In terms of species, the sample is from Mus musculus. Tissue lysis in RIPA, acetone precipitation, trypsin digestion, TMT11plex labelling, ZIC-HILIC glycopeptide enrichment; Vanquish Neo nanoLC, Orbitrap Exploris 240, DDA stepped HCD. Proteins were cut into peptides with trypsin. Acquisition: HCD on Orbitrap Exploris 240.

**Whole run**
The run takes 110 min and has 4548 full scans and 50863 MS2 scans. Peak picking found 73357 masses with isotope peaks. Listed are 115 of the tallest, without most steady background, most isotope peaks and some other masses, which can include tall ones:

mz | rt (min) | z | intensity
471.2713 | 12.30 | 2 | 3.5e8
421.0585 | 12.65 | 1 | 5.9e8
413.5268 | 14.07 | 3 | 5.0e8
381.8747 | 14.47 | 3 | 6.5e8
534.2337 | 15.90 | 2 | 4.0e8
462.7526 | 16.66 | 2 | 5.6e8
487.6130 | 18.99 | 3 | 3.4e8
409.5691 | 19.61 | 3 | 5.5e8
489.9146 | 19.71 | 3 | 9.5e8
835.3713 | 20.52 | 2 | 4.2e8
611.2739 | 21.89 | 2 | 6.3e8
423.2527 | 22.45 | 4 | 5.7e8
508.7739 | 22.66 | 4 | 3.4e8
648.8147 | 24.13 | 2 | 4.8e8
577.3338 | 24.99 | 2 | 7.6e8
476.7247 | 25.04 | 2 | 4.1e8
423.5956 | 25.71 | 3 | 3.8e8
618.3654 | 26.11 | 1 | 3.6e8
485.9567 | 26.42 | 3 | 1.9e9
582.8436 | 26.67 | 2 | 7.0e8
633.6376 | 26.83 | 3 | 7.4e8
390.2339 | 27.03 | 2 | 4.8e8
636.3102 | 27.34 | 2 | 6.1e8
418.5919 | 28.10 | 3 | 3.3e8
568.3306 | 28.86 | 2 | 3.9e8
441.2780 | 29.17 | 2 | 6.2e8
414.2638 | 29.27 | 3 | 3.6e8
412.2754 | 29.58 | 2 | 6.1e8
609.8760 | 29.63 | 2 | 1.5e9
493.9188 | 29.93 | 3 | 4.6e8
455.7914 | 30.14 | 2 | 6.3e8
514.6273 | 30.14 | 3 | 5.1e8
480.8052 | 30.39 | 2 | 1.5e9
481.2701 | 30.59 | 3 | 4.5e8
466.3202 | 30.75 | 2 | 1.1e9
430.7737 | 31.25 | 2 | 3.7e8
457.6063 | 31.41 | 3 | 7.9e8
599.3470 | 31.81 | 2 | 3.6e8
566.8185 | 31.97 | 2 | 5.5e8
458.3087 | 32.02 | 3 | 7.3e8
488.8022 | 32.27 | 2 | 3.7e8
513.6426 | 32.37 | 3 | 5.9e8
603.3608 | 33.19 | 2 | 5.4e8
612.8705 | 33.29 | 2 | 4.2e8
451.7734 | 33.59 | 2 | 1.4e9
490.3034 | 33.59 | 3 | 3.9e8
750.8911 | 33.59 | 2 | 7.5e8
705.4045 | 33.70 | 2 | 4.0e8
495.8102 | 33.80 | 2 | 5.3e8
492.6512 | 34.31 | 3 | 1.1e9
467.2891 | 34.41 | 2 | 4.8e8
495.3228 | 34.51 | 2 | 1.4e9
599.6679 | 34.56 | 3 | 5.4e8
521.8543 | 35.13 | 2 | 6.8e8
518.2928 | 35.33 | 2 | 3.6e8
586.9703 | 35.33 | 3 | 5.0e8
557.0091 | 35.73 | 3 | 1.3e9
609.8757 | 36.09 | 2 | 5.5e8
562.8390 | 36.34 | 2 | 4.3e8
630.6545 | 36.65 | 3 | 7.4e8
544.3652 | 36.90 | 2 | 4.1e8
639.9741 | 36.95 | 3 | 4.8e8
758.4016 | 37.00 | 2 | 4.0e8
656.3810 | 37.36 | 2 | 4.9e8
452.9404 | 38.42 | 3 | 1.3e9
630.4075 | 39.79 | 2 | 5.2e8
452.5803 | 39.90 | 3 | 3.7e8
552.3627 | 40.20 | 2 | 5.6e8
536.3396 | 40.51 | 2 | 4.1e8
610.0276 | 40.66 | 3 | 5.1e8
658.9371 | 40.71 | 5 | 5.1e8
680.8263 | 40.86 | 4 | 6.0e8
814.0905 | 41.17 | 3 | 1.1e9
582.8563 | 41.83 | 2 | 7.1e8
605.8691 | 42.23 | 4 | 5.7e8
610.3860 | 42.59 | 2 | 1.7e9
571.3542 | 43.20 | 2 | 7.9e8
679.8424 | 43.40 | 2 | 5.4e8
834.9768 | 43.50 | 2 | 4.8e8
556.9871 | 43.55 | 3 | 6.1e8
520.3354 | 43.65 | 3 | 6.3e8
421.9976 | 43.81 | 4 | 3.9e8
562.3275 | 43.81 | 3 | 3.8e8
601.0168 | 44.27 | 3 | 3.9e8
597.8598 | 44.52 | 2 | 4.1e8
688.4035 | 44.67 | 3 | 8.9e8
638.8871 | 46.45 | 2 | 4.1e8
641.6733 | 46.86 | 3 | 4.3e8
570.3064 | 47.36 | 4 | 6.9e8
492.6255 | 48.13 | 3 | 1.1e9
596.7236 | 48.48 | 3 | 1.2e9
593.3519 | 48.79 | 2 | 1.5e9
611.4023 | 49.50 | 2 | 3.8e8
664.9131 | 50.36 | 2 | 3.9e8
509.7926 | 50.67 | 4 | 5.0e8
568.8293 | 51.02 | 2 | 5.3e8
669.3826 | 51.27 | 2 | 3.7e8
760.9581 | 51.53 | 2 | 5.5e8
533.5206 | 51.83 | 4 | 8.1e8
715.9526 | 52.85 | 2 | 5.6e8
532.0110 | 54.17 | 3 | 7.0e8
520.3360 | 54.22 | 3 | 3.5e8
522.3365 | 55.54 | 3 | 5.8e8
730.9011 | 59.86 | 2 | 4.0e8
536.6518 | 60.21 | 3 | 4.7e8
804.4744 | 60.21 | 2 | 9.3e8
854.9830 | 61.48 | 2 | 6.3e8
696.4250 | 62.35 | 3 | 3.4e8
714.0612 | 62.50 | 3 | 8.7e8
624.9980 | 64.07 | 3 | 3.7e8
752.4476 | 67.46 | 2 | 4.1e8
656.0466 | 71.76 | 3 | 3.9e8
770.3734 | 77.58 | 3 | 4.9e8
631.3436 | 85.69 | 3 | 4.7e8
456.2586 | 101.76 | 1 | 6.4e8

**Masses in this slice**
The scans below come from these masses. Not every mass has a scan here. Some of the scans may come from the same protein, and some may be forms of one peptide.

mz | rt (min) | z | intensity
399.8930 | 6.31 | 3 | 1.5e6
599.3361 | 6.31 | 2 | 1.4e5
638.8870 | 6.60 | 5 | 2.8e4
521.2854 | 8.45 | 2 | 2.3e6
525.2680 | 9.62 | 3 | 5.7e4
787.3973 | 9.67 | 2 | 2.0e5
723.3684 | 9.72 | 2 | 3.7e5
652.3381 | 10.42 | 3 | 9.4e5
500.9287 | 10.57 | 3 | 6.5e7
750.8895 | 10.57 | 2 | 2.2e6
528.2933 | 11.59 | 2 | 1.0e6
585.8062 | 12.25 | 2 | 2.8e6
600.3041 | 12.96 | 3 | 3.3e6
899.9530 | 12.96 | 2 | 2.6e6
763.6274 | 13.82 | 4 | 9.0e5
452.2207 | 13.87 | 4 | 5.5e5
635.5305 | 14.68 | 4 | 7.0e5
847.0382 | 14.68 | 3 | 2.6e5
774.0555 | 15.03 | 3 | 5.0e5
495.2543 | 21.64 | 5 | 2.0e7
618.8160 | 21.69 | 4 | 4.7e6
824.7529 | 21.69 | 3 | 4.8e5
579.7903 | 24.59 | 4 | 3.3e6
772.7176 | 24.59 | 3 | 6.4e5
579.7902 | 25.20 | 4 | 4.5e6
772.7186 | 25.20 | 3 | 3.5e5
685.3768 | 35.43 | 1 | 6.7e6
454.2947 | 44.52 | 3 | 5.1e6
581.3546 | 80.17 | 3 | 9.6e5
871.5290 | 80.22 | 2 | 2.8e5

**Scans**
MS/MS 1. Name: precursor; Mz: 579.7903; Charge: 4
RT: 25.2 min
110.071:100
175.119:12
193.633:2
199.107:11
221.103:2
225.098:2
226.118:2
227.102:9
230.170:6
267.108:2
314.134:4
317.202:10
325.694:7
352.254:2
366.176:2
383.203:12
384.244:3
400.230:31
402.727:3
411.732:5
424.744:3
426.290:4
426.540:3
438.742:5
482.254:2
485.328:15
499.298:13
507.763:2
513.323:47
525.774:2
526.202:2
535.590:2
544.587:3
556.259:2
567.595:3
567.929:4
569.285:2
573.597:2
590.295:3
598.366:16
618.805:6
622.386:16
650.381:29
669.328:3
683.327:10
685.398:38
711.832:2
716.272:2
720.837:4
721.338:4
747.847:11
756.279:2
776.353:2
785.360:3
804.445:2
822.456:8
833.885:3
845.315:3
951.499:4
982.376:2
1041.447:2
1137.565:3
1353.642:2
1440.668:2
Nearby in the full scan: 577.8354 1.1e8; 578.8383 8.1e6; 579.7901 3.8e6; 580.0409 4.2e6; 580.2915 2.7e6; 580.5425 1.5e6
Top hit: [TMT6plex]-SPVHPESSEGEEHSVVPQR [99%]
Source protein: Filaggrin family member 2 (Flg2, A0AAA9WWH7)
Peak labels: 110.071 -> imm. H, 175.119 -> y1, 199.107 -> int PE-CO, 225.098 -> int HS, 226.118 -> int PQ, 227.102 -> int PE, 230.170 -> intact tag, 267.108 -> int EH, 314.134 -> int PES, 317.202 -> b1, 325.694 -> b4++, 383.203 -> y3-NH3, 400.230 -> y3, 402.727 -> y7-H2O++, 411.732 -> y7++, 438.742 -> b6++, 482.254 -> b7++, 485.328 -> a3, 499.298 -> y4, 513.323 -> b3, 525.774 -> b8++, 544.587 -> b13+++, 556.259 -> y15+++, 569.285 -> y10++, 573.597 -> b14+++, 590.295 -> b9++, 598.366 -> y5, 618.805 -> b10++, 622.386 -> a4, 650.381 -> b4, 683.327 -> b11++, 685.398 -> y6, 711.832 -> y13-H2O++, 720.837 -> y13++, 721.338 -> y13++ M+1, 747.847 -> b12++, 776.353 -> y14-H2O++, 785.360 -> y14++, 804.445 -> y7-H2O, 822.456 -> y7, 833.885 -> y15++, 951.499 -> y8, 1137.565 -> y10, 1353.642 -> y12, 1440.668 -> y13

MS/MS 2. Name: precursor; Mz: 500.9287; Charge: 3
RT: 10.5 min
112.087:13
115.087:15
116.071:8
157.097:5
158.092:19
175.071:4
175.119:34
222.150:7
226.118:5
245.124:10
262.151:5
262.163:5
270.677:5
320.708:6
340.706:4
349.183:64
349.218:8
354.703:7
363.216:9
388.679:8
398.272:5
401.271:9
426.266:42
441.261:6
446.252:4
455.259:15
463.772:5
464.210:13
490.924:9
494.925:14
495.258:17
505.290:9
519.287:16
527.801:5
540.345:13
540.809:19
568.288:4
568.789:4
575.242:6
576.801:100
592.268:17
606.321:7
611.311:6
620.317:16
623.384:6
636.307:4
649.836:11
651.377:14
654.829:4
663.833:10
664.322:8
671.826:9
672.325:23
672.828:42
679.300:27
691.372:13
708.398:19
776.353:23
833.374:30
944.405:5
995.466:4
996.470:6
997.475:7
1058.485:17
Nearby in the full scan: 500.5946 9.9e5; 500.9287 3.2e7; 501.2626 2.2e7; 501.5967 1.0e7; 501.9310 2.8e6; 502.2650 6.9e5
Top hit: [TMT6plex]-GRPQGPSQDSSR [99%]
Source protein: Filaggrin family member 2 (Flg2, A0AAA9WWH7)
Peak labels: 112.087 -> imm. R-NH3, 158.092 -> y1-NH3, 175.071 -> int SS, 175.119 -> y1, 222.150 -> b2++, 226.118 -> int PQ, 245.124 -> y2-NH3, 262.151 -> y2, 262.163 -> b3-NH3++, 270.677 -> b3++, 349.183 -> y3, 354.703 -> b5-NH3++, 363.216 -> b5++, 388.679 -> y7++, 426.266 -> b2-NH3, 446.252 -> b7-H2O++, 455.259 -> b7++, 464.210 -> y4, 494.925 -> prec-H2O+++, 495.258 -> prec-NH3+++, 519.287 -> b8++, 540.345 -> b3, 568.288 -> b9-NH3++, 568.789 -> b9-NH3++ M+1, 575.242 -> y5-NH3, 576.801 -> b9++, 592.268 -> y5, 611.311 -> b10-H2O++, 620.317 -> b10++, 651.377 -> b4-NH3, 654.829 -> b11-H2O++, 663.833 -> b11++, 679.300 -> y6, 708.398 -> b5-NH3, 776.353 -> y7, 833.374 -> y8, 944.405 -> y9-NH3, 1058.485 -> y10

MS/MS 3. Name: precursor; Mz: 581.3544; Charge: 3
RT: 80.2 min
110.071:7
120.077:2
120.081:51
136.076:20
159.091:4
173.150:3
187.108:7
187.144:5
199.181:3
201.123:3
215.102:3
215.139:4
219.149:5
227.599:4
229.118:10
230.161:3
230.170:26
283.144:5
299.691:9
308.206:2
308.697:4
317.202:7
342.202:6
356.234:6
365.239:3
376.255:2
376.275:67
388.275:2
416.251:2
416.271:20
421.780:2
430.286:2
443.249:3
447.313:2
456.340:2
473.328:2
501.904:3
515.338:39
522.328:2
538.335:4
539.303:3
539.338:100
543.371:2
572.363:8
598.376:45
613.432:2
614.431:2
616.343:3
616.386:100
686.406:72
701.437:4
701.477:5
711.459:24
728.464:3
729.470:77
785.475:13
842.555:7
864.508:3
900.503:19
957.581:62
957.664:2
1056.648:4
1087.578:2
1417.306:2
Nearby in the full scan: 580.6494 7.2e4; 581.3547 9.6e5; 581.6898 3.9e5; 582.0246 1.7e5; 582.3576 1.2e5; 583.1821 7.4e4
Top hit: [TMT6plex]-SVVTIIDVFYK[TMT6plex] [99%]
Source protein: Filaggrin family member 2 (Flg2, A0AAA9WWH7)
Peak labels: 120.081 -> imm. F, 136.076 -> imm. Y, 187.108 -> int DV-CO, 187.144 -> int TI-CO, 201.123 -> int VT, 215.102 -> int DV, 215.139 -> int TI, 229.118 -> int ID, 230.170 -> intact tag, 317.202 -> b1, 342.202 -> int IID, 376.275 -> y1, 388.275 -> a2, 416.271 -> b2, 443.249 -> int TIID, 515.338 -> b3, 539.338 -> y2, 598.376 -> b4-H2O, 616.386 -> b4, 686.406 -> y3, 701.477 -> a5, 711.459 -> b5-H2O, 729.470 -> b5, 785.475 -> y4, 842.555 -> b6, 900.503 -> y5, 957.581 -> b7, 1056.648 -> b8

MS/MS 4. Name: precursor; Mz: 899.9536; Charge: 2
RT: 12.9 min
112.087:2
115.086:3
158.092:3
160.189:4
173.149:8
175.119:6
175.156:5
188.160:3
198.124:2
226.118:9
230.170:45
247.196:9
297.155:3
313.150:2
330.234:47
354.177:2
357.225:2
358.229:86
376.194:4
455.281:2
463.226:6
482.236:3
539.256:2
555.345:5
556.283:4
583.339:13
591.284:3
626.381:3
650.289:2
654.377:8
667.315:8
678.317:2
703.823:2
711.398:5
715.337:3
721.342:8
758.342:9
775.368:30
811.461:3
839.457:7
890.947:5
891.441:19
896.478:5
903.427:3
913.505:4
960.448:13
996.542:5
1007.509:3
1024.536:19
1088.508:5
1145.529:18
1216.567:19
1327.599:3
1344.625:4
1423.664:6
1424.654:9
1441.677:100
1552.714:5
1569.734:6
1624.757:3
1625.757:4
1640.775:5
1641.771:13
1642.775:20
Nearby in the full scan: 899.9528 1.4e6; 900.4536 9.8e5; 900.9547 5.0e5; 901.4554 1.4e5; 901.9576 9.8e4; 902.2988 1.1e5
Top hit: [TMT6plex]-QPQAGQGQPSQSGSGR [99%]
Source protein: Filaggrin family member 2 (Flg2, A0AAA9WWH7)
Peak labels: 112.087 -> imm. R-NH3, 158.092 -> y1-NH3, 175.119 -> y1, 198.124 -> int PQ-CO, 226.118 -> int PQ, 230.170 -> intact tag, 297.155 -> int PQA, 313.150 -> int QPS, 330.234 -> a1, 354.177 -> int PQAG, 358.229 -> b1, 376.194 -> y4, 455.281 -> b2, 463.226 -> y5, 482.236 -> int PQAGQ, 539.256 -> int PQAGQG, 555.345 -> a3, 583.339 -> b3, 591.284 -> y6, 626.381 -> a4, 654.377 -> b4, 678.317 -> y7, 711.398 -> b5, 721.342 -> y15++, 758.342 -> y8-NH3, 775.368 -> y8, 811.461 -> a6, 839.457 -> b6, 890.947 -> prec-H2O++, 891.441 -> prec-NH3++, 896.478 -> b7, 903.427 -> y9, 960.448 -> y10, 996.542 -> a8, 1007.509 -> b8-NH3, 1024.536 -> b8, 1088.508 -> y11, 1145.529 -> y12, 1216.567 -> y13, 1327.599 -> y14-NH3, 1344.625 -> y14, 1423.664 -> y15-H2O, 1424.654 -> y15-NH3, 1441.677 -> y15

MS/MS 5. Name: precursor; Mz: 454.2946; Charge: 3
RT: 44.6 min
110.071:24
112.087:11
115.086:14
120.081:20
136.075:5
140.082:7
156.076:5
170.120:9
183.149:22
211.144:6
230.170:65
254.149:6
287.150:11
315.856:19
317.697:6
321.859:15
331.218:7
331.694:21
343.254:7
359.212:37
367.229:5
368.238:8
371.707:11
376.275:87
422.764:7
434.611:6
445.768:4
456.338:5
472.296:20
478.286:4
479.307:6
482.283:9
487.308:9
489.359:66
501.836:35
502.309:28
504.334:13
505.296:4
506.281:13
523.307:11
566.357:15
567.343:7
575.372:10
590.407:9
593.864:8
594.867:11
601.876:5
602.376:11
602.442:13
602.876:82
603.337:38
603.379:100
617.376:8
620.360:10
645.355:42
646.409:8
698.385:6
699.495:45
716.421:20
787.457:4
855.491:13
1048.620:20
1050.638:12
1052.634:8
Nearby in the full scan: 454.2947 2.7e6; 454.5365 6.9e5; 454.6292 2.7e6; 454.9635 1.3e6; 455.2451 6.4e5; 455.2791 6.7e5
Top hit: [TMT6plex]-EFRPILK[TMT6plex] [99%]
Source protein: Filaggrin family member 2 (Flg2, A0AAA9WWH7)
Peak labels: 112.087 -> imm. R-NH3, 120.081 -> imm. F, 230.170 -> intact tag, 331.218 -> a1, 331.694 -> b3++, 359.212 -> b1, 371.707 -> b4-NH3++, 376.275 -> y1, 478.286 -> a2, 489.359 -> y2, 501.836 -> y6++, 506.281 -> b2, 602.442 -> y3, 645.355 -> b3-NH3, 699.495 -> y4, 855.491 -> b5-NH3

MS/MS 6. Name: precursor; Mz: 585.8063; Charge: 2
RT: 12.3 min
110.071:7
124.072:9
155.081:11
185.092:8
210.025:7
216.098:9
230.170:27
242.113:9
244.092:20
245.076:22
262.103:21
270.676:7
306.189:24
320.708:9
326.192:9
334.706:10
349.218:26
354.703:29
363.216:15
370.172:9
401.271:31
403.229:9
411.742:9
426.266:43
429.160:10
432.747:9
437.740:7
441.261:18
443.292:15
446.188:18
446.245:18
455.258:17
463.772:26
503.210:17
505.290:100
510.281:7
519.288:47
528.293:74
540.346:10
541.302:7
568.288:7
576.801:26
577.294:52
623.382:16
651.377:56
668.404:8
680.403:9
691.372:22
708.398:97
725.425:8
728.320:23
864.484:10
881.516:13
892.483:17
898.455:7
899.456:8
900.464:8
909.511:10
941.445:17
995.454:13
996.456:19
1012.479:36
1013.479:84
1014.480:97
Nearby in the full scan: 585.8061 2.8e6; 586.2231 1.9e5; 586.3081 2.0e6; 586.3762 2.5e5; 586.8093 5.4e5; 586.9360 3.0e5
Against scan 2, this peptide measures about 330.17 Da lighter. Shared peaks include scan 2's b3, b5++, b7++ and b8++. Shifted by that mass: that scan's y5 to 262.103 (y2 here), y7 to 446.188 (y4 here), y8 to 503.210 (y5 here), y10 to 728.320 (y7 here).
Top hit: [TMT6plex]-GRPQGPSQD [99%]
Source protein: Filaggrin family member 2 (Flg2, A0AAA9WWH7)
Peak labels: 155.081 -> int GP, 185.092 -> int PS, 216.098 -> int SQ, 230.170 -> intact tag, 242.113 -> int GPS, 244.092 -> y2-H2O, 245.076 -> y2-NH3, 262.103 -> y2, 326.192 -> b4-NH3++, 334.706 -> b4++, 354.703 -> b5-NH3++, 363.216 -> b5++, 370.172 -> int QGPS, 403.229 -> b6-NH3++, 411.742 -> b6++, 426.266 -> b2-NH3, 429.160 -> y4-NH3, 443.292 -> b2, 446.188 -> y4, 455.258 -> b7++, 503.210 -> y5, 510.281 -> b8-H2O++, 519.288 -> b8++, 540.346 -> b3, 576.801 -> prec-H2O++, 577.294 -> prec-NH3++, 651.377 -> b4-NH3, 668.404 -> b4, 708.398 -> b5-NH3, 725.425 -> b5, 728.320 -> y7, 881.516 -> a7, 892.483 -> b7-NH3, 909.511 -> b7

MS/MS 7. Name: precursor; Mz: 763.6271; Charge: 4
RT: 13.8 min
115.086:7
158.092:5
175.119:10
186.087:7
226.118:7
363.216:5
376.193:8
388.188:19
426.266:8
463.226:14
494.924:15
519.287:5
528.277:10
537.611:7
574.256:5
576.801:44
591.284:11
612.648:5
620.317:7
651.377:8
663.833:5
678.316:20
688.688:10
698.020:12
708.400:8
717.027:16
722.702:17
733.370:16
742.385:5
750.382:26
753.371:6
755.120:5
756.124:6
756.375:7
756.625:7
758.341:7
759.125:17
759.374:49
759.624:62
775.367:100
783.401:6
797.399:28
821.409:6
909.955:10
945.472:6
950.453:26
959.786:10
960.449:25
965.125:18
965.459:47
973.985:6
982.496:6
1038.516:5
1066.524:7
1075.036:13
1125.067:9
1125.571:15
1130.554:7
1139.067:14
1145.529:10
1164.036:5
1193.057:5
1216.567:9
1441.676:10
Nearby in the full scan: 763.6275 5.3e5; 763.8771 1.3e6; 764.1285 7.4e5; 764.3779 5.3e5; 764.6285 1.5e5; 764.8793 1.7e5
Relative to scan 4, this peptide measures about 1252.59 Da heavier. Recurring here: scan 4's y5, y6, y7, y8, y10, y12, y13 and y15.
Top hit: [TMT6plex]-GRPQGPSQDSSRQPQAGQGQPSQSGSGR [99%]
Source protein: Filaggrin family member 2 (Flg2, A0AAA9WWH7)
Peak labels: 158.092 -> y1-NH3, 175.119 -> y1, 186.087 -> int QG, 226.118 -> int PQ, 363.216 -> b5++, 376.193 -> y4, 388.188 -> y8++, 426.266 -> b2-NH3, 463.226 -> y5, 494.924 -> b12+++, 519.287 -> b8++, 537.611 -> b13+++, 574.256 -> y6-NH3, 576.801 -> b9++, 591.284 -> y6, 612.648 -> b15+++, 620.317 -> b10++, 651.377 -> b4-NH3, 663.833 -> b11++, 678.316 -> y7, 698.020 -> b18+++, 708.400 -> b5-NH3, 717.027 -> b19+++, 733.370 -> b12-NH3++, 758.341 -> y8-NH3, 759.125 -> prec-H2O++++, 759.374 -> prec-NH3++++, 759.624 -> prec-NH3++++ M+1, 775.367 -> y8, 797.399 -> b13-NH3++, 909.955 -> b15-NH3++, 945.472 -> b16-NH3++, 950.453 -> y19++, 960.449 -> y10, 973.985 -> b17-NH3++, 982.496 -> b17++, 1066.524 -> b19-NH3++, 1075.036 -> b19++, 1130.554 -> b20-NH3++, 1139.067 -> b20++, 1145.529 -> y12, 1164.036 -> y23++, 1216.567 -> y13, 1441.676 -> y15

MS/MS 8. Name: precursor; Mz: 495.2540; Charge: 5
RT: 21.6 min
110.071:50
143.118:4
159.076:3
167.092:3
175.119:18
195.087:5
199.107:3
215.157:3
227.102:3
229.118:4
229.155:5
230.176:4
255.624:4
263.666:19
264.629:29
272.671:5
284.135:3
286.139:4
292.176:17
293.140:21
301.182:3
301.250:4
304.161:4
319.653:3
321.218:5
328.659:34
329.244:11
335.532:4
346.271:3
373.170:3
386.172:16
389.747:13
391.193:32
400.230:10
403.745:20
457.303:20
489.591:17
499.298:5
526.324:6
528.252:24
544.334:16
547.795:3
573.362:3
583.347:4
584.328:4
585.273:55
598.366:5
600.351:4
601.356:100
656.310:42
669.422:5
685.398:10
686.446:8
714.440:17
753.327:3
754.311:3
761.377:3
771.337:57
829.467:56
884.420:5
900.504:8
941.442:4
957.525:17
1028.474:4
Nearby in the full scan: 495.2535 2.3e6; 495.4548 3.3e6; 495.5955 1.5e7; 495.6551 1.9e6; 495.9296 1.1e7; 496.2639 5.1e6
Relative to scan 1, this peptide measures about 156.10 Da heavier. Recurring here: scan 1's y1, y3, y4, y5 and y6. Shifted by that mass, divided by the ion's charge: that scan's b3 to 669.422 (b4 here), b4++ to 403.745 (b5++ here), b11++ to 761.377 (b12++ here).
Top hit: [TMT6plex]-RSPVHPESSEGEEHSVVPQR [90%]
Source protein: Filaggrin family member 2 (Flg2, A0AAA9WWH7)
Peak labels: 110.071 -> imm. H, 175.119 -> y1, 400.230 -> y3, 403.745 -> b5++, 499.298 -> y4, 598.366 -> y5, 669.422 -> b4, 685.398 -> y6, 761.377 -> b12++
Another precursor seems to contribute: [TMT6plex]-VQSGLDAGHSER (3+), giving 304.161 -> y2, 391.193 -> y3, 528.252 -> y4, 585.273 -> y5, 656.310 -> y6, 771.337 -> y7, 884.420 -> y8, 941.442 -> y9, 1028.474 -> y10

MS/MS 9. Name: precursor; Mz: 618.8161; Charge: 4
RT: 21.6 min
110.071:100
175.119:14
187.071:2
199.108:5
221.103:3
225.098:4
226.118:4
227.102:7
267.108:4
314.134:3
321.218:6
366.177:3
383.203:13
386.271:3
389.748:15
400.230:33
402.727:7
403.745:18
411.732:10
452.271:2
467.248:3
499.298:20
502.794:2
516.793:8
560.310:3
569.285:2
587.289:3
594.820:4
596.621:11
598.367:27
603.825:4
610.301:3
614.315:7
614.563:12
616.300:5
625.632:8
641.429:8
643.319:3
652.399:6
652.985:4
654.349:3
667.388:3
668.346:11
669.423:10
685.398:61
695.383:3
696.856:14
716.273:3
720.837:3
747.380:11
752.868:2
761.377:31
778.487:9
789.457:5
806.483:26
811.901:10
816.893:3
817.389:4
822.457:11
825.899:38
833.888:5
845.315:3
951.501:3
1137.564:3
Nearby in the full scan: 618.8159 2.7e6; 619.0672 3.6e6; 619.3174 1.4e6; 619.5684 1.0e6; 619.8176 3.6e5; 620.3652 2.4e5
Same neutral mass as scan 8, at another charge and at about the same time. Shared peaks include that scan's b4, b5++, b12++, y1, y3, y4, y5 and y6.
Top hit: [TMT6plex]-RSPVHPESSEGEEHSVVPQR [99%]
Source protein: Filaggrin family member 2 (Flg2, A0AAA9WWH7)
Peak labels: 110.071 -> imm. H, 175.119 -> y1, 187.071 -> int EG, 199.108 -> int PE-CO, 225.098 -> int HS, 226.118 -> int PQ, 227.102 -> int PE, 267.108 -> int EH, 314.134 -> int PES, 383.203 -> y3-NH3, 386.271 -> b1, 400.230 -> y3, 402.727 -> y7-H2O++, 403.745 -> b5++, 411.732 -> y7++, 452.271 -> b6++, 467.248 -> y8-H2O++, 499.298 -> y4, 516.793 -> b7++, 560.310 -> b8++, 569.285 -> y10++, 594.820 -> b9-H2O++, 596.621 -> b14+++, 598.367 -> y5, 603.825 -> b9++, 614.315 -> prec-H2O++++, 614.563 -> prec-NH3++++, 625.632 -> b15+++, 641.429 -> a4, 652.399 -> b4-NH3, 667.388 -> y6-H2O, 668.346 -> b10++, 669.423 -> b4, 685.398 -> y6, 696.856 -> b11++, 720.837 -> y13++, 752.868 -> b12-NH3++, 761.377 -> b12++, 778.487 -> a5, 789.457 -> b5-NH3, 806.483 -> b5, 816.893 -> b13-H2O++, 817.389 -> b13-NH3++, 822.457 -> y7, 825.899 -> b13++, 833.888 -> y15++, 951.501 -> y8, 1137.564 -> y10

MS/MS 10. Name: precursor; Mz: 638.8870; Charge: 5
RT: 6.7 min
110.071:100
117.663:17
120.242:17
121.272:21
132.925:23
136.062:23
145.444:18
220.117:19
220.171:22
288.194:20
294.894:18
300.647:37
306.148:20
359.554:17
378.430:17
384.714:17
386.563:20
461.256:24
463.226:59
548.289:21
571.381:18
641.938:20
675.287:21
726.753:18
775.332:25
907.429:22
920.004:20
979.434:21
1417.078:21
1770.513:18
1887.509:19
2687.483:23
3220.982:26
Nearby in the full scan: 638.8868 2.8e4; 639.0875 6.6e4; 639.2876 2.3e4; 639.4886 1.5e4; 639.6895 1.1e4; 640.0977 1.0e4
Top hit: [TMT6plex]-SGSSQSSGLEEHGSSSHQSHSSGHHGSGSR [60%]
Source protein: Filaggrin family member 2 (Flg2, A0AAA9WWH7), if the peptide is right
Peak labels: 110.071 -> imm. H, 300.647 -> y6++, 461.256 -> b3, 463.226 -> y5, 548.289 -> b4, 907.429 -> b8

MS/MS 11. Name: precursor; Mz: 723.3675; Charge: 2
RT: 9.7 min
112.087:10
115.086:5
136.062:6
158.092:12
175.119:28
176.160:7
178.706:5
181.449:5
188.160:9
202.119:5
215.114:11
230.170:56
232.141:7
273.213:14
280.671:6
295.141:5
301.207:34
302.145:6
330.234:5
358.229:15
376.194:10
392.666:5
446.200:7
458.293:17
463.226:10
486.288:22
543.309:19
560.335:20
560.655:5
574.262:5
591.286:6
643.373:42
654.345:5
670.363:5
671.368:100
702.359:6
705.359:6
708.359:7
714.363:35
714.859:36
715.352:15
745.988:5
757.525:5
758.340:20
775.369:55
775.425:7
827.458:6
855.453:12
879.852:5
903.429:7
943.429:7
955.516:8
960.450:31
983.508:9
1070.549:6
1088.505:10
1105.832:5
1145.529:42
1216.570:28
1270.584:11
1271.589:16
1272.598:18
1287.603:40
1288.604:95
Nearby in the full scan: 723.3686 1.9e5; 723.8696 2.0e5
Compared with scan 4, this peptide measures about 353.17 Da lighter. Shared peaks include that scan's y4, y5, y6, y8, y9, y10, y11 and y12. Shifted by that mass: that scan's b4 to 301.207 (b1 here), b5 to 358.229 (b2 here), b6 to 486.288 (b3 here), b7 to 543.309 (b4 here), b8 to 671.368 (b5 here).
Top hit: [TMT6plex]-AGQGQPSQSGSGR [99%]
Source protein: Filaggrin family member 2 (Flg2, A0AAA9WWH7)
Peak labels: 112.087 -> imm. R-NH3, 158.092 -> y1-NH3, 175.119 -> y1, 215.114 -> y2-NH3, 230.170 -> intact tag, 232.141 -> y2, 273.213 -> a1, 301.207 -> b1, 302.145 -> y3-NH3, 330.234 -> a2, 358.229 -> b2, 376.194 -> y4, 446.200 -> y5-NH3, 458.293 -> a3, 463.226 -> y5, 486.288 -> b3, 543.309 -> b4, 574.262 -> y6-NH3, 591.286 -> y6, 643.373 -> a5, 654.345 -> b5-NH3, 671.368 -> b5, 714.363 -> prec-H2O++, 714.859 -> prec-NH3++, 758.340 -> y8-NH3, 775.369 -> y8, 827.458 -> a7, 855.453 -> b7, 903.429 -> y9, 943.429 -> y10-NH3, 955.516 -> a8, 960.450 -> y10, 983.508 -> b8, 1070.549 -> b9, 1088.505 -> y11, 1145.529 -> y12

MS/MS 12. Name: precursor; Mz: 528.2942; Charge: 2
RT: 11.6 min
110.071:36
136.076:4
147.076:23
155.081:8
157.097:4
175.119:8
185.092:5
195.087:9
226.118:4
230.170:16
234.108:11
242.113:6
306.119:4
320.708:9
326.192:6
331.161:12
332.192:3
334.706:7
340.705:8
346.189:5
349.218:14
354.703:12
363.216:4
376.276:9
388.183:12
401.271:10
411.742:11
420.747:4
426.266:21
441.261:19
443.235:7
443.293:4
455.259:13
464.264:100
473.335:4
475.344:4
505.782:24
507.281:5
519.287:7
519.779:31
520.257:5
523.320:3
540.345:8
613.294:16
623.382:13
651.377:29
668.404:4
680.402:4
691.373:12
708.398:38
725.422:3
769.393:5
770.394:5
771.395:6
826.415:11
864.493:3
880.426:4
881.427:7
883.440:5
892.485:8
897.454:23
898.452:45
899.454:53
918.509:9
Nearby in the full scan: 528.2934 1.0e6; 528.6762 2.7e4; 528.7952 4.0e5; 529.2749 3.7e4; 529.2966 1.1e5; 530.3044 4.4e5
Against scan 6, this peptide measures about 115.02 Da lighter. Shared peaks include scan 6's b2, b3, b4, b4++, b5, b5++, b6++ and b7++. Shifted by that mass: scan 6's y2 to 147.076 (y1 here), y4 to 331.161 (y3 here), y5 to 388.183 (y4 here), y7 to 613.294 (y6 here).
Top hit: [TMT6plex]-GRPQGPSQ [99%]
Source protein: Filaggrin family member 2 (Flg2, A0AAA9WWH7)
Peak labels: 147.076 -> y1, 230.170 -> intact tag, 234.108 -> y2, 242.113 -> int GPS, 326.192 -> b4-NH3++, 331.161 -> y3, 334.706 -> b4++, 354.703 -> b5-NH3++, 363.216 -> b5++, 388.183 -> y4, 411.742 -> b6++, 426.266 -> b2-NH3, 443.293 -> b2, 455.259 -> b7++, 519.287 -> prec-H2O++, 519.779 -> prec-NH3++, 523.320 -> b3-NH3, 540.345 -> b3, 613.294 -> y6, 651.377 -> b4-NH3, 668.404 -> b4, 708.398 -> b5-NH3, 725.422 -> b5, 769.393 -> y7, 770.394 -> y7 M+1, 892.485 -> b7-NH3

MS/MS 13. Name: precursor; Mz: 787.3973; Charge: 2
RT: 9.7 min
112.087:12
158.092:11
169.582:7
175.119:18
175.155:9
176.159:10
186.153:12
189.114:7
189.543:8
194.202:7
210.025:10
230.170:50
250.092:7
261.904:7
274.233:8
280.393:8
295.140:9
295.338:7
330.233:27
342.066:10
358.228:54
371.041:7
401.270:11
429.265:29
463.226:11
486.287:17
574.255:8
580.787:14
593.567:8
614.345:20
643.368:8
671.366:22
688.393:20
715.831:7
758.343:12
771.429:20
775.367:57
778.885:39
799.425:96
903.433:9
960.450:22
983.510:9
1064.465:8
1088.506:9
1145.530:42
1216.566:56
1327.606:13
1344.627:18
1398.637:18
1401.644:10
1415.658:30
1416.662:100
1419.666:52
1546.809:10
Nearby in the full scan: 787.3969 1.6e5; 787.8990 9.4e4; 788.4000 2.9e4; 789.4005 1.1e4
Against scan 11, the neutral mass is about 128.06 Da heavier. Recurring here: scan 11's y1, y5, y8, y9, y10, y11 and y12. Moved by the same mass: scan 11's b1 to 429.265 (b2 here), b2 to 486.287 (b3 here), b3 to 614.345 (b4 here), b4 to 671.366 (b5 here), b5 to 799.425 (b6 here).
Top hit: [TMT6plex]-QAGQGQPSQSGSGR [99%]
Source protein: Filaggrin family member 2 (Flg2, A0AAA9WWH7)
Peak labels: 112.087 -> imm. R-NH3, 158.092 -> y1-NH3, 175.119 -> y1, 230.170 -> intact tag, 330.233 -> a1, 358.228 -> b1, 401.270 -> a2, 429.265 -> b2, 463.226 -> y5, 486.287 -> b3, 574.255 -> y6-NH3, 614.345 -> b4, 643.368 -> a5, 671.366 -> b5, 758.343 -> y8-NH3, 771.429 -> a6, 775.367 -> y8, 778.885 -> prec-NH3++, 799.425 -> b6, 903.433 -> y9, 960.450 -> y10, 983.510 -> b8, 1088.506 -> y11, 1145.530 -> y12, 1216.566 -> y13

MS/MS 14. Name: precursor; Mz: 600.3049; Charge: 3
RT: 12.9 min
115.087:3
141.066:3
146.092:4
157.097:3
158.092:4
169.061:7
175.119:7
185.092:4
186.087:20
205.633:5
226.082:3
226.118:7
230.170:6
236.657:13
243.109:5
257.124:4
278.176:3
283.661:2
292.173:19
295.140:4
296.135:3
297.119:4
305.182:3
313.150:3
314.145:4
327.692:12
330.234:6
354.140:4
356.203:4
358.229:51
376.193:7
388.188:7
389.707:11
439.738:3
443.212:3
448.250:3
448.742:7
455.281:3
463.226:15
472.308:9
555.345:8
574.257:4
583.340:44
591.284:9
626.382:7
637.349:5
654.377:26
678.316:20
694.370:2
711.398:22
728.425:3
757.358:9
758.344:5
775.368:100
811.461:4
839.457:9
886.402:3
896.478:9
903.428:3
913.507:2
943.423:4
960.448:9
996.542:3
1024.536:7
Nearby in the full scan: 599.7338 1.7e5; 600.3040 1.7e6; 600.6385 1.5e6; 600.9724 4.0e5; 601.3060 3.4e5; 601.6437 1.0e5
The same neutral mass as scan 4, in a different charge state and at about the same time. Recurring here: scan 4's y1, y4, y5, y6, y7, y8, y9 and y10.
Top hit: [TMT6plex]-QPQAGQGQPSQSGSGR [99%]
Source protein: Filaggrin family member 2 (Flg2, A0AAA9WWH7)
Peak labels: 157.097 -> int PS-CO, 158.092 -> y1-NH3, 175.119 -> y1, 185.092 -> int PS, 186.087 -> int GQ, 226.118 -> int PQ, 230.170 -> intact tag, 243.109 -> int GQG, 257.124 -> int QAG, 295.140 -> int QPS-H2O, 313.150 -> int QPS, 314.145 -> int QGQ, 330.234 -> a1, 358.229 -> b1, 376.193 -> y4, 388.188 -> y8++, 443.212 -> y9-H2O++, 455.281 -> b2, 463.226 -> y5, 555.345 -> a3, 574.257 -> y6-NH3, 583.340 -> b3, 591.284 -> y6, 626.382 -> a4, 637.349 -> b4-NH3, 654.377 -> b4, 678.316 -> y7, 694.370 -> b5-NH3, 711.398 -> b5, 757.358 -> y8-H2O, 758.344 -> y8-NH3, 775.368 -> y8, 811.461 -> a6, 839.457 -> b6, 886.402 -> y9-NH3, 896.478 -> b7, 903.428 -> y9, 943.423 -> y10-NH3, 960.448 -> y10, 996.542 -> a8, 1024.536 -> b8

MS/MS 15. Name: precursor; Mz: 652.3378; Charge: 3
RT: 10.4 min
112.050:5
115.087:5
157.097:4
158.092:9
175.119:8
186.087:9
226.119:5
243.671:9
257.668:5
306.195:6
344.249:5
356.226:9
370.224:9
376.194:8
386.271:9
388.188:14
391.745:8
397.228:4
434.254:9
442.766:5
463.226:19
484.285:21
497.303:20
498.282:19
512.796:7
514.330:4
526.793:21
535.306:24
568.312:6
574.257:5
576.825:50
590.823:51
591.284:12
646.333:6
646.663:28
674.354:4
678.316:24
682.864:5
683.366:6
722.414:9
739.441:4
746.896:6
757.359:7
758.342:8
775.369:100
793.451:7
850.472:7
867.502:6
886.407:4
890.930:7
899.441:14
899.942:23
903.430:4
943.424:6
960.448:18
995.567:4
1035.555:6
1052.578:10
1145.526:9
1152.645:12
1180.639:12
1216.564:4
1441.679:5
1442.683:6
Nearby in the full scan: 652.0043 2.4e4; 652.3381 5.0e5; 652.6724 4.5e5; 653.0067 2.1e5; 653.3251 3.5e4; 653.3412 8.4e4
Compared with scan 14, this peptide measures about 156.10 Da heavier. Recurring here: scan 14's y4, y5, y6, y7, y8, y8++, y9 and y10. Moved by the same mass: that scan's b1 to 514.330 (b2 here), b3 to 739.441 (b4 here), b5 to 867.502 (b6 here), b6 to 995.567 (b7 here), b7 to 1052.578 (b8 here).
Top hit: [TMT6plex]-RQPQAGQGQPSQSGSGR [99%]
Source protein: Filaggrin family member 2 (Flg2, A0AAA9WWH7)
Peak labels: 158.092 -> y1-NH3, 175.119 -> y1, 186.087 -> int GQ, 226.119 -> int QP, 257.668 -> b2++, 306.195 -> b3++, 370.224 -> b4++, 376.194 -> y4, 386.271 -> b1, 388.188 -> y8++, 397.228 -> b5-NH3++, 434.254 -> b6++, 463.226 -> y5, 497.303 -> b2-NH3, 498.282 -> b7++, 514.330 -> b2, 526.793 -> b8++, 574.257 -> y6-NH3, 590.823 -> b9++, 591.284 -> y6, 646.333 -> prec-H2O+++, 646.663 -> prec-NH3+++, 674.354 -> b11-NH3++, 678.316 -> y7, 682.864 -> b11++, 683.366 -> b11++ M+1, 722.414 -> b4-NH3, 739.441 -> b4, 746.896 -> b12++, 757.359 -> y8-H2O, 758.342 -> y8-NH3, 775.369 -> y8, 793.451 -> b5-NH3, 850.472 -> b6-NH3, 867.502 -> b6, 886.407 -> y9-NH3, 903.430 -> y9, 943.424 -> y10-NH3, 960.448 -> y10, 995.567 -> b7, 1035.555 -> b8-NH3, 1052.578 -> b8, 1145.526 -> y12, 1152.645 -> a9, 1180.639 -> b9, 1216.564 -> y13, 1441.679 -> y15, 1442.683 -> y15 M+1

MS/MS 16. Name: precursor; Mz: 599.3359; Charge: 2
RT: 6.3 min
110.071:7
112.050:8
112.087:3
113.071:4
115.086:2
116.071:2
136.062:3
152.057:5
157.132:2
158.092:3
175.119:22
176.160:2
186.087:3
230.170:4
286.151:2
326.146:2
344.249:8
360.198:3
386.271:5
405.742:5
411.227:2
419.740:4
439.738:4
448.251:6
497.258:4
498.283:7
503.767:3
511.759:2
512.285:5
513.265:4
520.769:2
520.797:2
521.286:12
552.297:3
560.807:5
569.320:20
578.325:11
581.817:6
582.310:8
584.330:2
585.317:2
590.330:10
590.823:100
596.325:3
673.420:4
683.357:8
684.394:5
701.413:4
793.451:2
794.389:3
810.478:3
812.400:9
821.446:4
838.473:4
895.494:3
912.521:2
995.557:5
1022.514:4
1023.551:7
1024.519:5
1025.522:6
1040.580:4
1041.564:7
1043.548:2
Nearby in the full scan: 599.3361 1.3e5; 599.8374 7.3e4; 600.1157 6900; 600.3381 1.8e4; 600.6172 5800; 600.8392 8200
Top hit: [TMT6plex]-RESVHGQR [99%]
Source protein: Filaggrin family member 2 (Flg2, A0AAA9WWH7)
Peak labels: 110.071 -> imm. H, 112.087 -> imm. R-NH3, 158.092 -> y1-NH3, 175.119 -> y1, 186.087 -> int GQ, 230.170 -> intact tag, 286.151 -> y2-NH3, 360.198 -> y3, 386.271 -> b1, 411.227 -> b5-NH3++, 419.740 -> b5++, 439.738 -> b6-NH3++, 448.251 -> b6++, 497.258 -> y4, 498.283 -> b2-NH3, 503.767 -> b7-NH3++, 512.285 -> b7++, 584.330 -> b3-H2O, 585.317 -> b3-NH3, 590.330 -> prec-H2O++, 590.823 -> prec-NH3++, 596.325 -> y5, 673.420 -> a4, 683.357 -> y6, 684.394 -> b4-NH3, 701.413 -> b4, 794.389 -> y7-H2O, 810.478 -> a5, 812.400 -> y7, 821.446 -> b5-NH3, 838.473 -> b5, 895.494 -> b6, 995.557 -> a7, 1023.551 -> b7

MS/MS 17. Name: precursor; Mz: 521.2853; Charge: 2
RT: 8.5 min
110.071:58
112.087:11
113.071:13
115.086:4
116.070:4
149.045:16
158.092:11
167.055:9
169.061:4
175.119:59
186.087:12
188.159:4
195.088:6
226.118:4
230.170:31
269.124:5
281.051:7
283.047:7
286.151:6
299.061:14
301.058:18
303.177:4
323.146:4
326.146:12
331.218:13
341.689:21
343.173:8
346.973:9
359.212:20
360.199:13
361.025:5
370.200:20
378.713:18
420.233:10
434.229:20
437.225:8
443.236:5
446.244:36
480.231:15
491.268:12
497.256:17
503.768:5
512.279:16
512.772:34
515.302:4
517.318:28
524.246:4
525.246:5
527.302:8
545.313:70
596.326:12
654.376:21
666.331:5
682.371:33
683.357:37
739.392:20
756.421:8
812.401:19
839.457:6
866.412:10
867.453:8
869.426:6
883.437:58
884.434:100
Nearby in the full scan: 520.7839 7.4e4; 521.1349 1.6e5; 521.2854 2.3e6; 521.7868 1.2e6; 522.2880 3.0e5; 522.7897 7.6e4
Against scan 16, the neutral mass is about 156.10 Da lighter. The peaks in common include scan 16's y1, y3, y4, y5 and y6. Shifted by that mass, divided by the ion's charge: that scan's b4 to 545.313 (b3 here), b5 to 682.371 (b4 here), b5++ to 341.689 (b4++ here), b6 to 739.392 (b5 here), b6++ to 370.200 (b5++ here).
Top hit: [TMT6plex]-ESVHGQR [99%]
Source protein: Filaggrin family member 2 (Flg2, A0AAA9WWH7)
Peak labels: 110.071 -> imm. H, 112.087 -> imm. R-NH3, 158.092 -> y1-NH3, 175.119 -> y1, 186.087 -> int GQ, 195.088 -> int HG, 230.170 -> intact tag, 286.151 -> y2-NH3, 303.177 -> y2, 323.146 -> int HGQ, 331.218 -> a1, 341.689 -> b4++, 343.173 -> y3-NH3, 359.212 -> b1, 360.199 -> y3, 370.200 -> b5++, 434.229 -> b6++, 446.244 -> b2, 480.231 -> y4-NH3, 497.256 -> y4, 512.279 -> prec-H2O++, 512.772 -> prec-NH3++, 517.318 -> a3, 527.302 -> b3-H2O, 545.313 -> b3, 596.326 -> y5, 654.376 -> a4, 666.331 -> y6-NH3, 682.371 -> b4, 683.357 -> y6, 739.392 -> b5, 839.457 -> a6, 867.453 -> b6

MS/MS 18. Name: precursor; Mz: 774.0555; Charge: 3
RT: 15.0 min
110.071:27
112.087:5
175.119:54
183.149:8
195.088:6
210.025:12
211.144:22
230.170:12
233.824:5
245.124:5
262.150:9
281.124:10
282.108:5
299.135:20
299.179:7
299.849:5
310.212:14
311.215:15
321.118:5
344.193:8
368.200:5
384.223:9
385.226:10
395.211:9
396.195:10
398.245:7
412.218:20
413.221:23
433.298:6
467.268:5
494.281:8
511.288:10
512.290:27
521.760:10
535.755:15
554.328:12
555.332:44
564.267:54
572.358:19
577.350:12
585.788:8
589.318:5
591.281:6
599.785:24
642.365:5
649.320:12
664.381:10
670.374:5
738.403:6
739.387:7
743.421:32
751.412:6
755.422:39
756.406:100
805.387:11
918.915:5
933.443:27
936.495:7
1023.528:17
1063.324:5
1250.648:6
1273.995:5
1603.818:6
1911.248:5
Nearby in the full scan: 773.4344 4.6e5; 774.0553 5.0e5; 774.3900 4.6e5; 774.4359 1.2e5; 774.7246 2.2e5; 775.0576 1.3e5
Top hit: [TMT6plex]-QSSGSEQHGAVSGQSSGSGK[TMT6plex] [99%]
Source protein: Filaggrin family member 2 (Flg2, A0AAA9WWH7)
Peak labels: 110.071 -> imm. H, 230.170 -> intact tag, 433.298 -> y2, 535.755 -> b8++, 564.267 -> b9++, 577.350 -> y4, 589.318 -> b4, 599.785 -> b10++, 649.320 -> b11++, 664.381 -> y5, 751.412 -> y6, 805.387 -> b6, 933.443 -> b7, 936.495 -> y8, 1023.528 -> y9, 1250.648 -> y12

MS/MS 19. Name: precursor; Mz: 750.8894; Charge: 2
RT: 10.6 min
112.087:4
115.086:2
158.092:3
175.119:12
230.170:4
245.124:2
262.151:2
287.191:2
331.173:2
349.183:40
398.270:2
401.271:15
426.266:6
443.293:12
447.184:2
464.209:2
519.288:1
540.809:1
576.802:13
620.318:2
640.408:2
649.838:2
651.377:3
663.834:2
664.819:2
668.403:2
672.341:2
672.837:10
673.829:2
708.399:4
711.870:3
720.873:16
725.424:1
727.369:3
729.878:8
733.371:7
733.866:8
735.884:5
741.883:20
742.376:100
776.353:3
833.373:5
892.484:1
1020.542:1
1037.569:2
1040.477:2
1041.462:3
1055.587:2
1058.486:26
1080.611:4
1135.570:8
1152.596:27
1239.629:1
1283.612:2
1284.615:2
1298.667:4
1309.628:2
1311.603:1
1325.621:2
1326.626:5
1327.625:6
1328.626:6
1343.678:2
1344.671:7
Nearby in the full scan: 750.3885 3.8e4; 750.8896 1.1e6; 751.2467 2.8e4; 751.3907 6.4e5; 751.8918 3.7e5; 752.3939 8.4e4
Same neutral mass as scan 2, at another charge and at about the same time. The peaks in common include that scan's b11++, y1, y2, y3, y4, y7, y8 and y10.
Top hit: [TMT6plex]-GRPQGPSQDSSR [99%]
Source protein: Filaggrin family member 2 (Flg2, A0AAA9WWH7)
Peak labels: 112.087 -> imm. R-NH3, 158.092 -> y1-NH3, 175.119 -> y1, 230.170 -> intact tag, 245.124 -> y2-NH3, 262.151 -> y2, 287.191 -> b1, 331.173 -> y3-H2O, 349.183 -> y3, 426.266 -> b2-NH3, 443.293 -> b2, 447.184 -> y4-NH3, 464.209 -> y4, 519.288 -> b8++, 576.802 -> b9++, 620.318 -> b10++, 640.408 -> a4, 651.377 -> b4-NH3, 663.834 -> b11++, 668.403 -> b4, 708.399 -> b5-NH3, 725.424 -> b5, 741.883 -> prec-H2O++, 742.376 -> prec-NH3++, 776.353 -> y7, 833.373 -> y8, 892.484 -> b7-NH3, 1020.542 -> b8-NH3, 1037.569 -> b8, 1040.477 -> y10-H2O, 1041.462 -> y10-NH3, 1058.486 -> y10, 1135.570 -> b9-NH3, 1152.596 -> b9, 1239.629 -> b10, 1309.628 -> b11-NH3

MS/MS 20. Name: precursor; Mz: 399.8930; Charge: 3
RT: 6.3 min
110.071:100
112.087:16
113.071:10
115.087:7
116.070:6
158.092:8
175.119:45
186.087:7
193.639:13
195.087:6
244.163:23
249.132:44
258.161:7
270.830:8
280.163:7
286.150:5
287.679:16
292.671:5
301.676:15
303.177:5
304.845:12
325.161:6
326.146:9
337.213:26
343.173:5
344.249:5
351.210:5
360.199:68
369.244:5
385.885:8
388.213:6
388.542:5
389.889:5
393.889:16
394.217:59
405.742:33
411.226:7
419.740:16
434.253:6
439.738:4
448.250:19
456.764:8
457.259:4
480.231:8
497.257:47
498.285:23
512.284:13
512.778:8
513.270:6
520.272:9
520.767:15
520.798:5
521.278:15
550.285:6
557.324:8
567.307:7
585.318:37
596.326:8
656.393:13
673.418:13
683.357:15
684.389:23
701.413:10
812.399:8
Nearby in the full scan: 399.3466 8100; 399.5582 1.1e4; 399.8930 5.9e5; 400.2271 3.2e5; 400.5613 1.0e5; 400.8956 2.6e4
Same neutral mass as scan 16, at another charge and at about the same time. Recurring here: that scan's b6++, b7++, y1, y3, y4, y5, y6 and y7.
Top hit: [TMT6plex]-RESVHGQR [99%]
Source protein: Filaggrin family member 2 (Flg2, A0AAA9WWH7)
Peak labels: 110.071 -> imm. H, 112.087 -> imm. R-NH3, 158.092 -> y1-NH3, 175.119 -> y1, 186.087 -> int GQ, 193.639 -> b1++, 195.087 -> int HG, 249.132 -> y4++, 258.161 -> b2++, 286.150 -> y2-NH3, 292.671 -> b3-H2O++, 301.676 -> b3++, 303.177 -> y2, 343.173 -> y3-NH3, 351.210 -> b4++, 360.199 -> y3, 393.889 -> prec-H2O+++, 394.217 -> prec-NH3+++, 411.226 -> b5-NH3++, 419.740 -> b5++, 439.738 -> b6-NH3++, 448.250 -> b6++, 480.231 -> y4-NH3, 497.257 -> y4, 498.285 -> b2-NH3, 512.284 -> b7++, 585.318 -> b3-NH3, 596.326 -> y5, 673.418 -> a4, 683.357 -> y6, 684.389 -> b4-NH3, 701.413 -> b4, 812.399 -> y7

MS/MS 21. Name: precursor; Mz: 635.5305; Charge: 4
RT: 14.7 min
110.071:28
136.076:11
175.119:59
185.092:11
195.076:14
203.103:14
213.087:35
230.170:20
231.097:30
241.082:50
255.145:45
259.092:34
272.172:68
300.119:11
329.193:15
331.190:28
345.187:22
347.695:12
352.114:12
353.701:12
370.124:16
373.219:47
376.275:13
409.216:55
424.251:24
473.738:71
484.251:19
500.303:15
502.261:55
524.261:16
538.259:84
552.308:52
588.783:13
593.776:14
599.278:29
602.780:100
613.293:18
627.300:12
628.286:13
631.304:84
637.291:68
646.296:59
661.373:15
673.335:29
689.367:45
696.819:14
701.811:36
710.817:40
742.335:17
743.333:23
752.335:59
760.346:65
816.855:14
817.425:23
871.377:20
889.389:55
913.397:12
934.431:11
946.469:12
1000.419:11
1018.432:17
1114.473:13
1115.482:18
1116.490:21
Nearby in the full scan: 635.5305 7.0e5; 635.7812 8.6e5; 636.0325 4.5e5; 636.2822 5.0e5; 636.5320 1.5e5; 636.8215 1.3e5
Top hit: [TMT6plex]-GHQHQEEESETEEEEETPR [99%]
Source protein: Filaggrin family member 2 (Flg2, A0AAA9WWH7)
Peak labels: 110.071 -> imm. H, 175.119 -> y1, 203.103 -> int ET-CO, 213.087 -> int ET-H2O, 230.170 -> intact tag, 231.097 -> int ET, 241.082 -> int EE-H2O, 255.145 -> y2-NH3, 259.092 -> int EE, 272.172 -> y2, 345.187 -> b4++, 373.219 -> y3, 409.216 -> b5++, 424.251 -> b2, 473.738 -> b6++, 484.251 -> y4-H2O, 502.261 -> y4, 538.259 -> b7++, 552.308 -> b3, 593.776 -> b8-H2O++, 602.780 -> b8++, 613.293 -> y5-H2O, 631.304 -> y5, 637.291 -> b9-H2O++, 646.296 -> b9++, 661.373 -> a4, 689.367 -> b4, 701.811 -> b10-H2O++, 710.817 -> b10++, 742.335 -> y6-H2O, 752.335 -> b11-H2O++, 760.346 -> y6, 816.855 -> b12-H2O++, 817.425 -> b5, 871.377 -> y7-H2O, 889.389 -> y7, 946.469 -> b6, 1000.419 -> y8-H2O, 1018.432 -> y8
Another precursor seems to contribute: [TMT6plex]-EAQDSSSYR (2+), giving 599.278 -> y5, 673.335 -> b4, 913.397 -> y8, 934.431 -> b7

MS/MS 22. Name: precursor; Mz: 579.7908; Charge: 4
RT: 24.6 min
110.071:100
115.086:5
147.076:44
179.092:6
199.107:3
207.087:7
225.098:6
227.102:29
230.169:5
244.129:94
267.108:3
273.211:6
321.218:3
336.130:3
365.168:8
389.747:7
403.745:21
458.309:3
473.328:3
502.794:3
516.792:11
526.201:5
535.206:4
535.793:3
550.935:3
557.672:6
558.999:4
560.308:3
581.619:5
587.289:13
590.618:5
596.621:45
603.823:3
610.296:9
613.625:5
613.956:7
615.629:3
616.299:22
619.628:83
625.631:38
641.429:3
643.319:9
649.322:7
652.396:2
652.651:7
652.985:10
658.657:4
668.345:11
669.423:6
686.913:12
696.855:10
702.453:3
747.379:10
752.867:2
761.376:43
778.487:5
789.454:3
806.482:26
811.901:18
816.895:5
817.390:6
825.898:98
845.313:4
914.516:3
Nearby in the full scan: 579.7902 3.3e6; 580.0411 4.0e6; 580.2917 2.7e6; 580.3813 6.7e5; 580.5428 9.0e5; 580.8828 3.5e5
Against scan 8, the neutral mass is about 156.10 Da lighter. Shared peaks include scan 8's b4, b5++ and b12++. Moved by the same mass: scan 8's y3 to 244.129 (y2 here).
Top hit: [TMT6plex]-RSPVHPESSEGEEHSVVPQ [99%]
Source protein: Filaggrin family member 2 (Flg2, A0AAA9WWH7)
Peak labels: 110.071 -> imm. H, 147.076 -> y1, 207.087 -> int HS-H2O, 225.098 -> int HS, 227.102 -> y2-NH3, 230.169 -> intact tag, 244.129 -> y2, 267.108 -> int EH, 403.745 -> b5++, 516.792 -> b7++, 550.935 -> b13+++, 560.308 -> b8++, 596.621 -> b14+++, 603.823 -> b9++, 625.631 -> b15+++, 641.429 -> a4, 652.396 -> b4-NH3, 658.657 -> b16+++, 668.345 -> b10++, 669.423 -> b4, 696.855 -> b11++, 752.867 -> b12-NH3++, 761.376 -> b12++, 778.487 -> a5, 789.454 -> b5-NH3, 806.482 -> b5, 816.895 -> b13-H2O++, 817.390 -> b13-NH3++, 825.898 -> b13++

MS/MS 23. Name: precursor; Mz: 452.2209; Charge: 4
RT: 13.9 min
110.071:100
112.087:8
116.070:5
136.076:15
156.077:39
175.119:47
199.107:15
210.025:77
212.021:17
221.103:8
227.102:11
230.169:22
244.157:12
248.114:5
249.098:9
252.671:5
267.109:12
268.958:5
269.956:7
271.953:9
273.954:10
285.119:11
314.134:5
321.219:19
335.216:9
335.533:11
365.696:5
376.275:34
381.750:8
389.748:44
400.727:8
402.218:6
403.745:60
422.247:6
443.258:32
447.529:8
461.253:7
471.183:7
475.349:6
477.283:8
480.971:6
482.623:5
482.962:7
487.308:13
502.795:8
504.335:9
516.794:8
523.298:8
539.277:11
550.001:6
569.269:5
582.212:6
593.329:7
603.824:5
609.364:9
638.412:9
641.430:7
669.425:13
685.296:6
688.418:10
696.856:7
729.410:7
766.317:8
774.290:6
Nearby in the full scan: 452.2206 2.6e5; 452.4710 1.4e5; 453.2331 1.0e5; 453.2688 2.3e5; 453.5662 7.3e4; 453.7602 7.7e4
Compared with scan 22, the neutral mass is about 510.28 Da lighter. Recurring here: that scan's b4, b5++, b7++, b9++ and b11++.
Top hit: [TMT6plex]-RSPVHPESSEGEEH [99%]
Source protein: Filaggrin family member 2 (Flg2, A0AAA9WWH7)
Peak labels: 110.071 -> imm. H, 112.087 -> imm. R-NH3, 156.077 -> y1, 230.169 -> intact tag, 267.109 -> y2-H2O, 285.119 -> y2, 314.134 -> int PES, 335.216 -> b4++, 403.745 -> b5++, 471.183 -> y4, 516.794 -> b7++, 582.212 -> y5-H2O, 603.824 -> b9++, 641.430 -> a4, 669.425 -> b4, 696.856 -> b11++, 774.290 -> y7

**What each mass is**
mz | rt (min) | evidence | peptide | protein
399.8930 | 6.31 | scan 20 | [TMT6plex]-RESVHGQR | Flg2
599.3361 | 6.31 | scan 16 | [TMT6plex]-RESVHGQR | Flg2
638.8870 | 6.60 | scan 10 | [TMT6plex]-SGSSQSSGLEEHGSSSHQSHSSGHHGSGSR (uncertain) | Flg2, if the peptide is right
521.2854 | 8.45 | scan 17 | [TMT6plex]-ESVHGQR | Flg2
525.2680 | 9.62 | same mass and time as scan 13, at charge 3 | [TMT6plex]-QAGQGQPSQSGSGR | Flg2
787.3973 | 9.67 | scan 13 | [TMT6plex]-QAGQGQPSQSGSGR | Flg2
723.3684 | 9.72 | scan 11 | [TMT6plex]-AGQGQPSQSGSGR | Flg2
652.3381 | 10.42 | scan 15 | [TMT6plex]-RQPQAGQGQPSQSGSGR | Flg2
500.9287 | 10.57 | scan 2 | [TMT6plex]-GRPQGPSQDSSR | Flg2
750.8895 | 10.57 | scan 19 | [TMT6plex]-GRPQGPSQDSSR | Flg2
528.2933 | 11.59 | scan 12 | [TMT6plex]-GRPQGPSQ | Flg2
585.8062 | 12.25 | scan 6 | [TMT6plex]-GRPQGPSQD | Flg2
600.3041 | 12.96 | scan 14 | [TMT6plex]-QPQAGQGQPSQSGSGR | Flg2
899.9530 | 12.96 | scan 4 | [TMT6plex]-QPQAGQGQPSQSGSGR | Flg2
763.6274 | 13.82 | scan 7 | [TMT6plex]-GRPQGPSQDSSRQPQAGQGQPSQSGSGR | Flg2
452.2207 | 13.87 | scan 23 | [TMT6plex]-RSPVHPESSEGEEH | Flg2
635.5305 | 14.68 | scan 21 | [TMT6plex]-GHQHQEEESETEEEEETPR | Flg2
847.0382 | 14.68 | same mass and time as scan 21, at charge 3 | [TMT6plex]-GHQHQEEESETEEEEETPR | Flg2
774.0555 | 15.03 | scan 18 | [TMT6plex]-QSSGSEQHGAVSGQSSGSGK[TMT6plex] | Flg2
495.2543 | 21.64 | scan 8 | [TMT6plex]-RSPVHPESSEGEEHSVVPQR | Flg2
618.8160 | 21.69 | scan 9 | [TMT6plex]-RSPVHPESSEGEEHSVVPQR | Flg2
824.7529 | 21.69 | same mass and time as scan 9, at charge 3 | [TMT6plex]-RSPVHPESSEGEEHSVVPQR | Flg2
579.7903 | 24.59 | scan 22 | [TMT6plex]-RSPVHPESSEGEEHSVVPQ | Flg2
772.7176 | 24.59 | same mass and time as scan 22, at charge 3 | [TMT6plex]-RSPVHPESSEGEEHSVVPQ | Flg2
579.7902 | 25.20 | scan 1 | [TMT6plex]-SPVHPESSEGEEHSVVPQR | Flg2
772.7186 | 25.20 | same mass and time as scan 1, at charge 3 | [TMT6plex]-SPVHPESSEGEEHSVVPQR | Flg2
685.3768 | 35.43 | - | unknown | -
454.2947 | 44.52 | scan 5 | [TMT6plex]-EFRPILK[TMT6plex] | Flg2
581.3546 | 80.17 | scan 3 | [TMT6plex]-SVVTIIDVFYK[TMT6plex] | Flg2
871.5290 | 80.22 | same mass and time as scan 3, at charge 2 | [TMT6plex]-SVVTIIDVFYK[TMT6plex] | Flg2

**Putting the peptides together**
- Scans 1, 2, 3, 4, 5, 6, 7, 8, 9, 11, 12, 13, 14, 15, 16, 17, 18, 19, 20, 21, 22 and 23: 18 peptides of Filaggrin family member 2 (Flg2, A0AAA9WWH7). These scans cover residues 7-17, 40-46, 105-123, 542-561, 941-954, 984-995, 1054-1089 and 1093-1112 of its 6708 residues. Scan 10 may belong here too.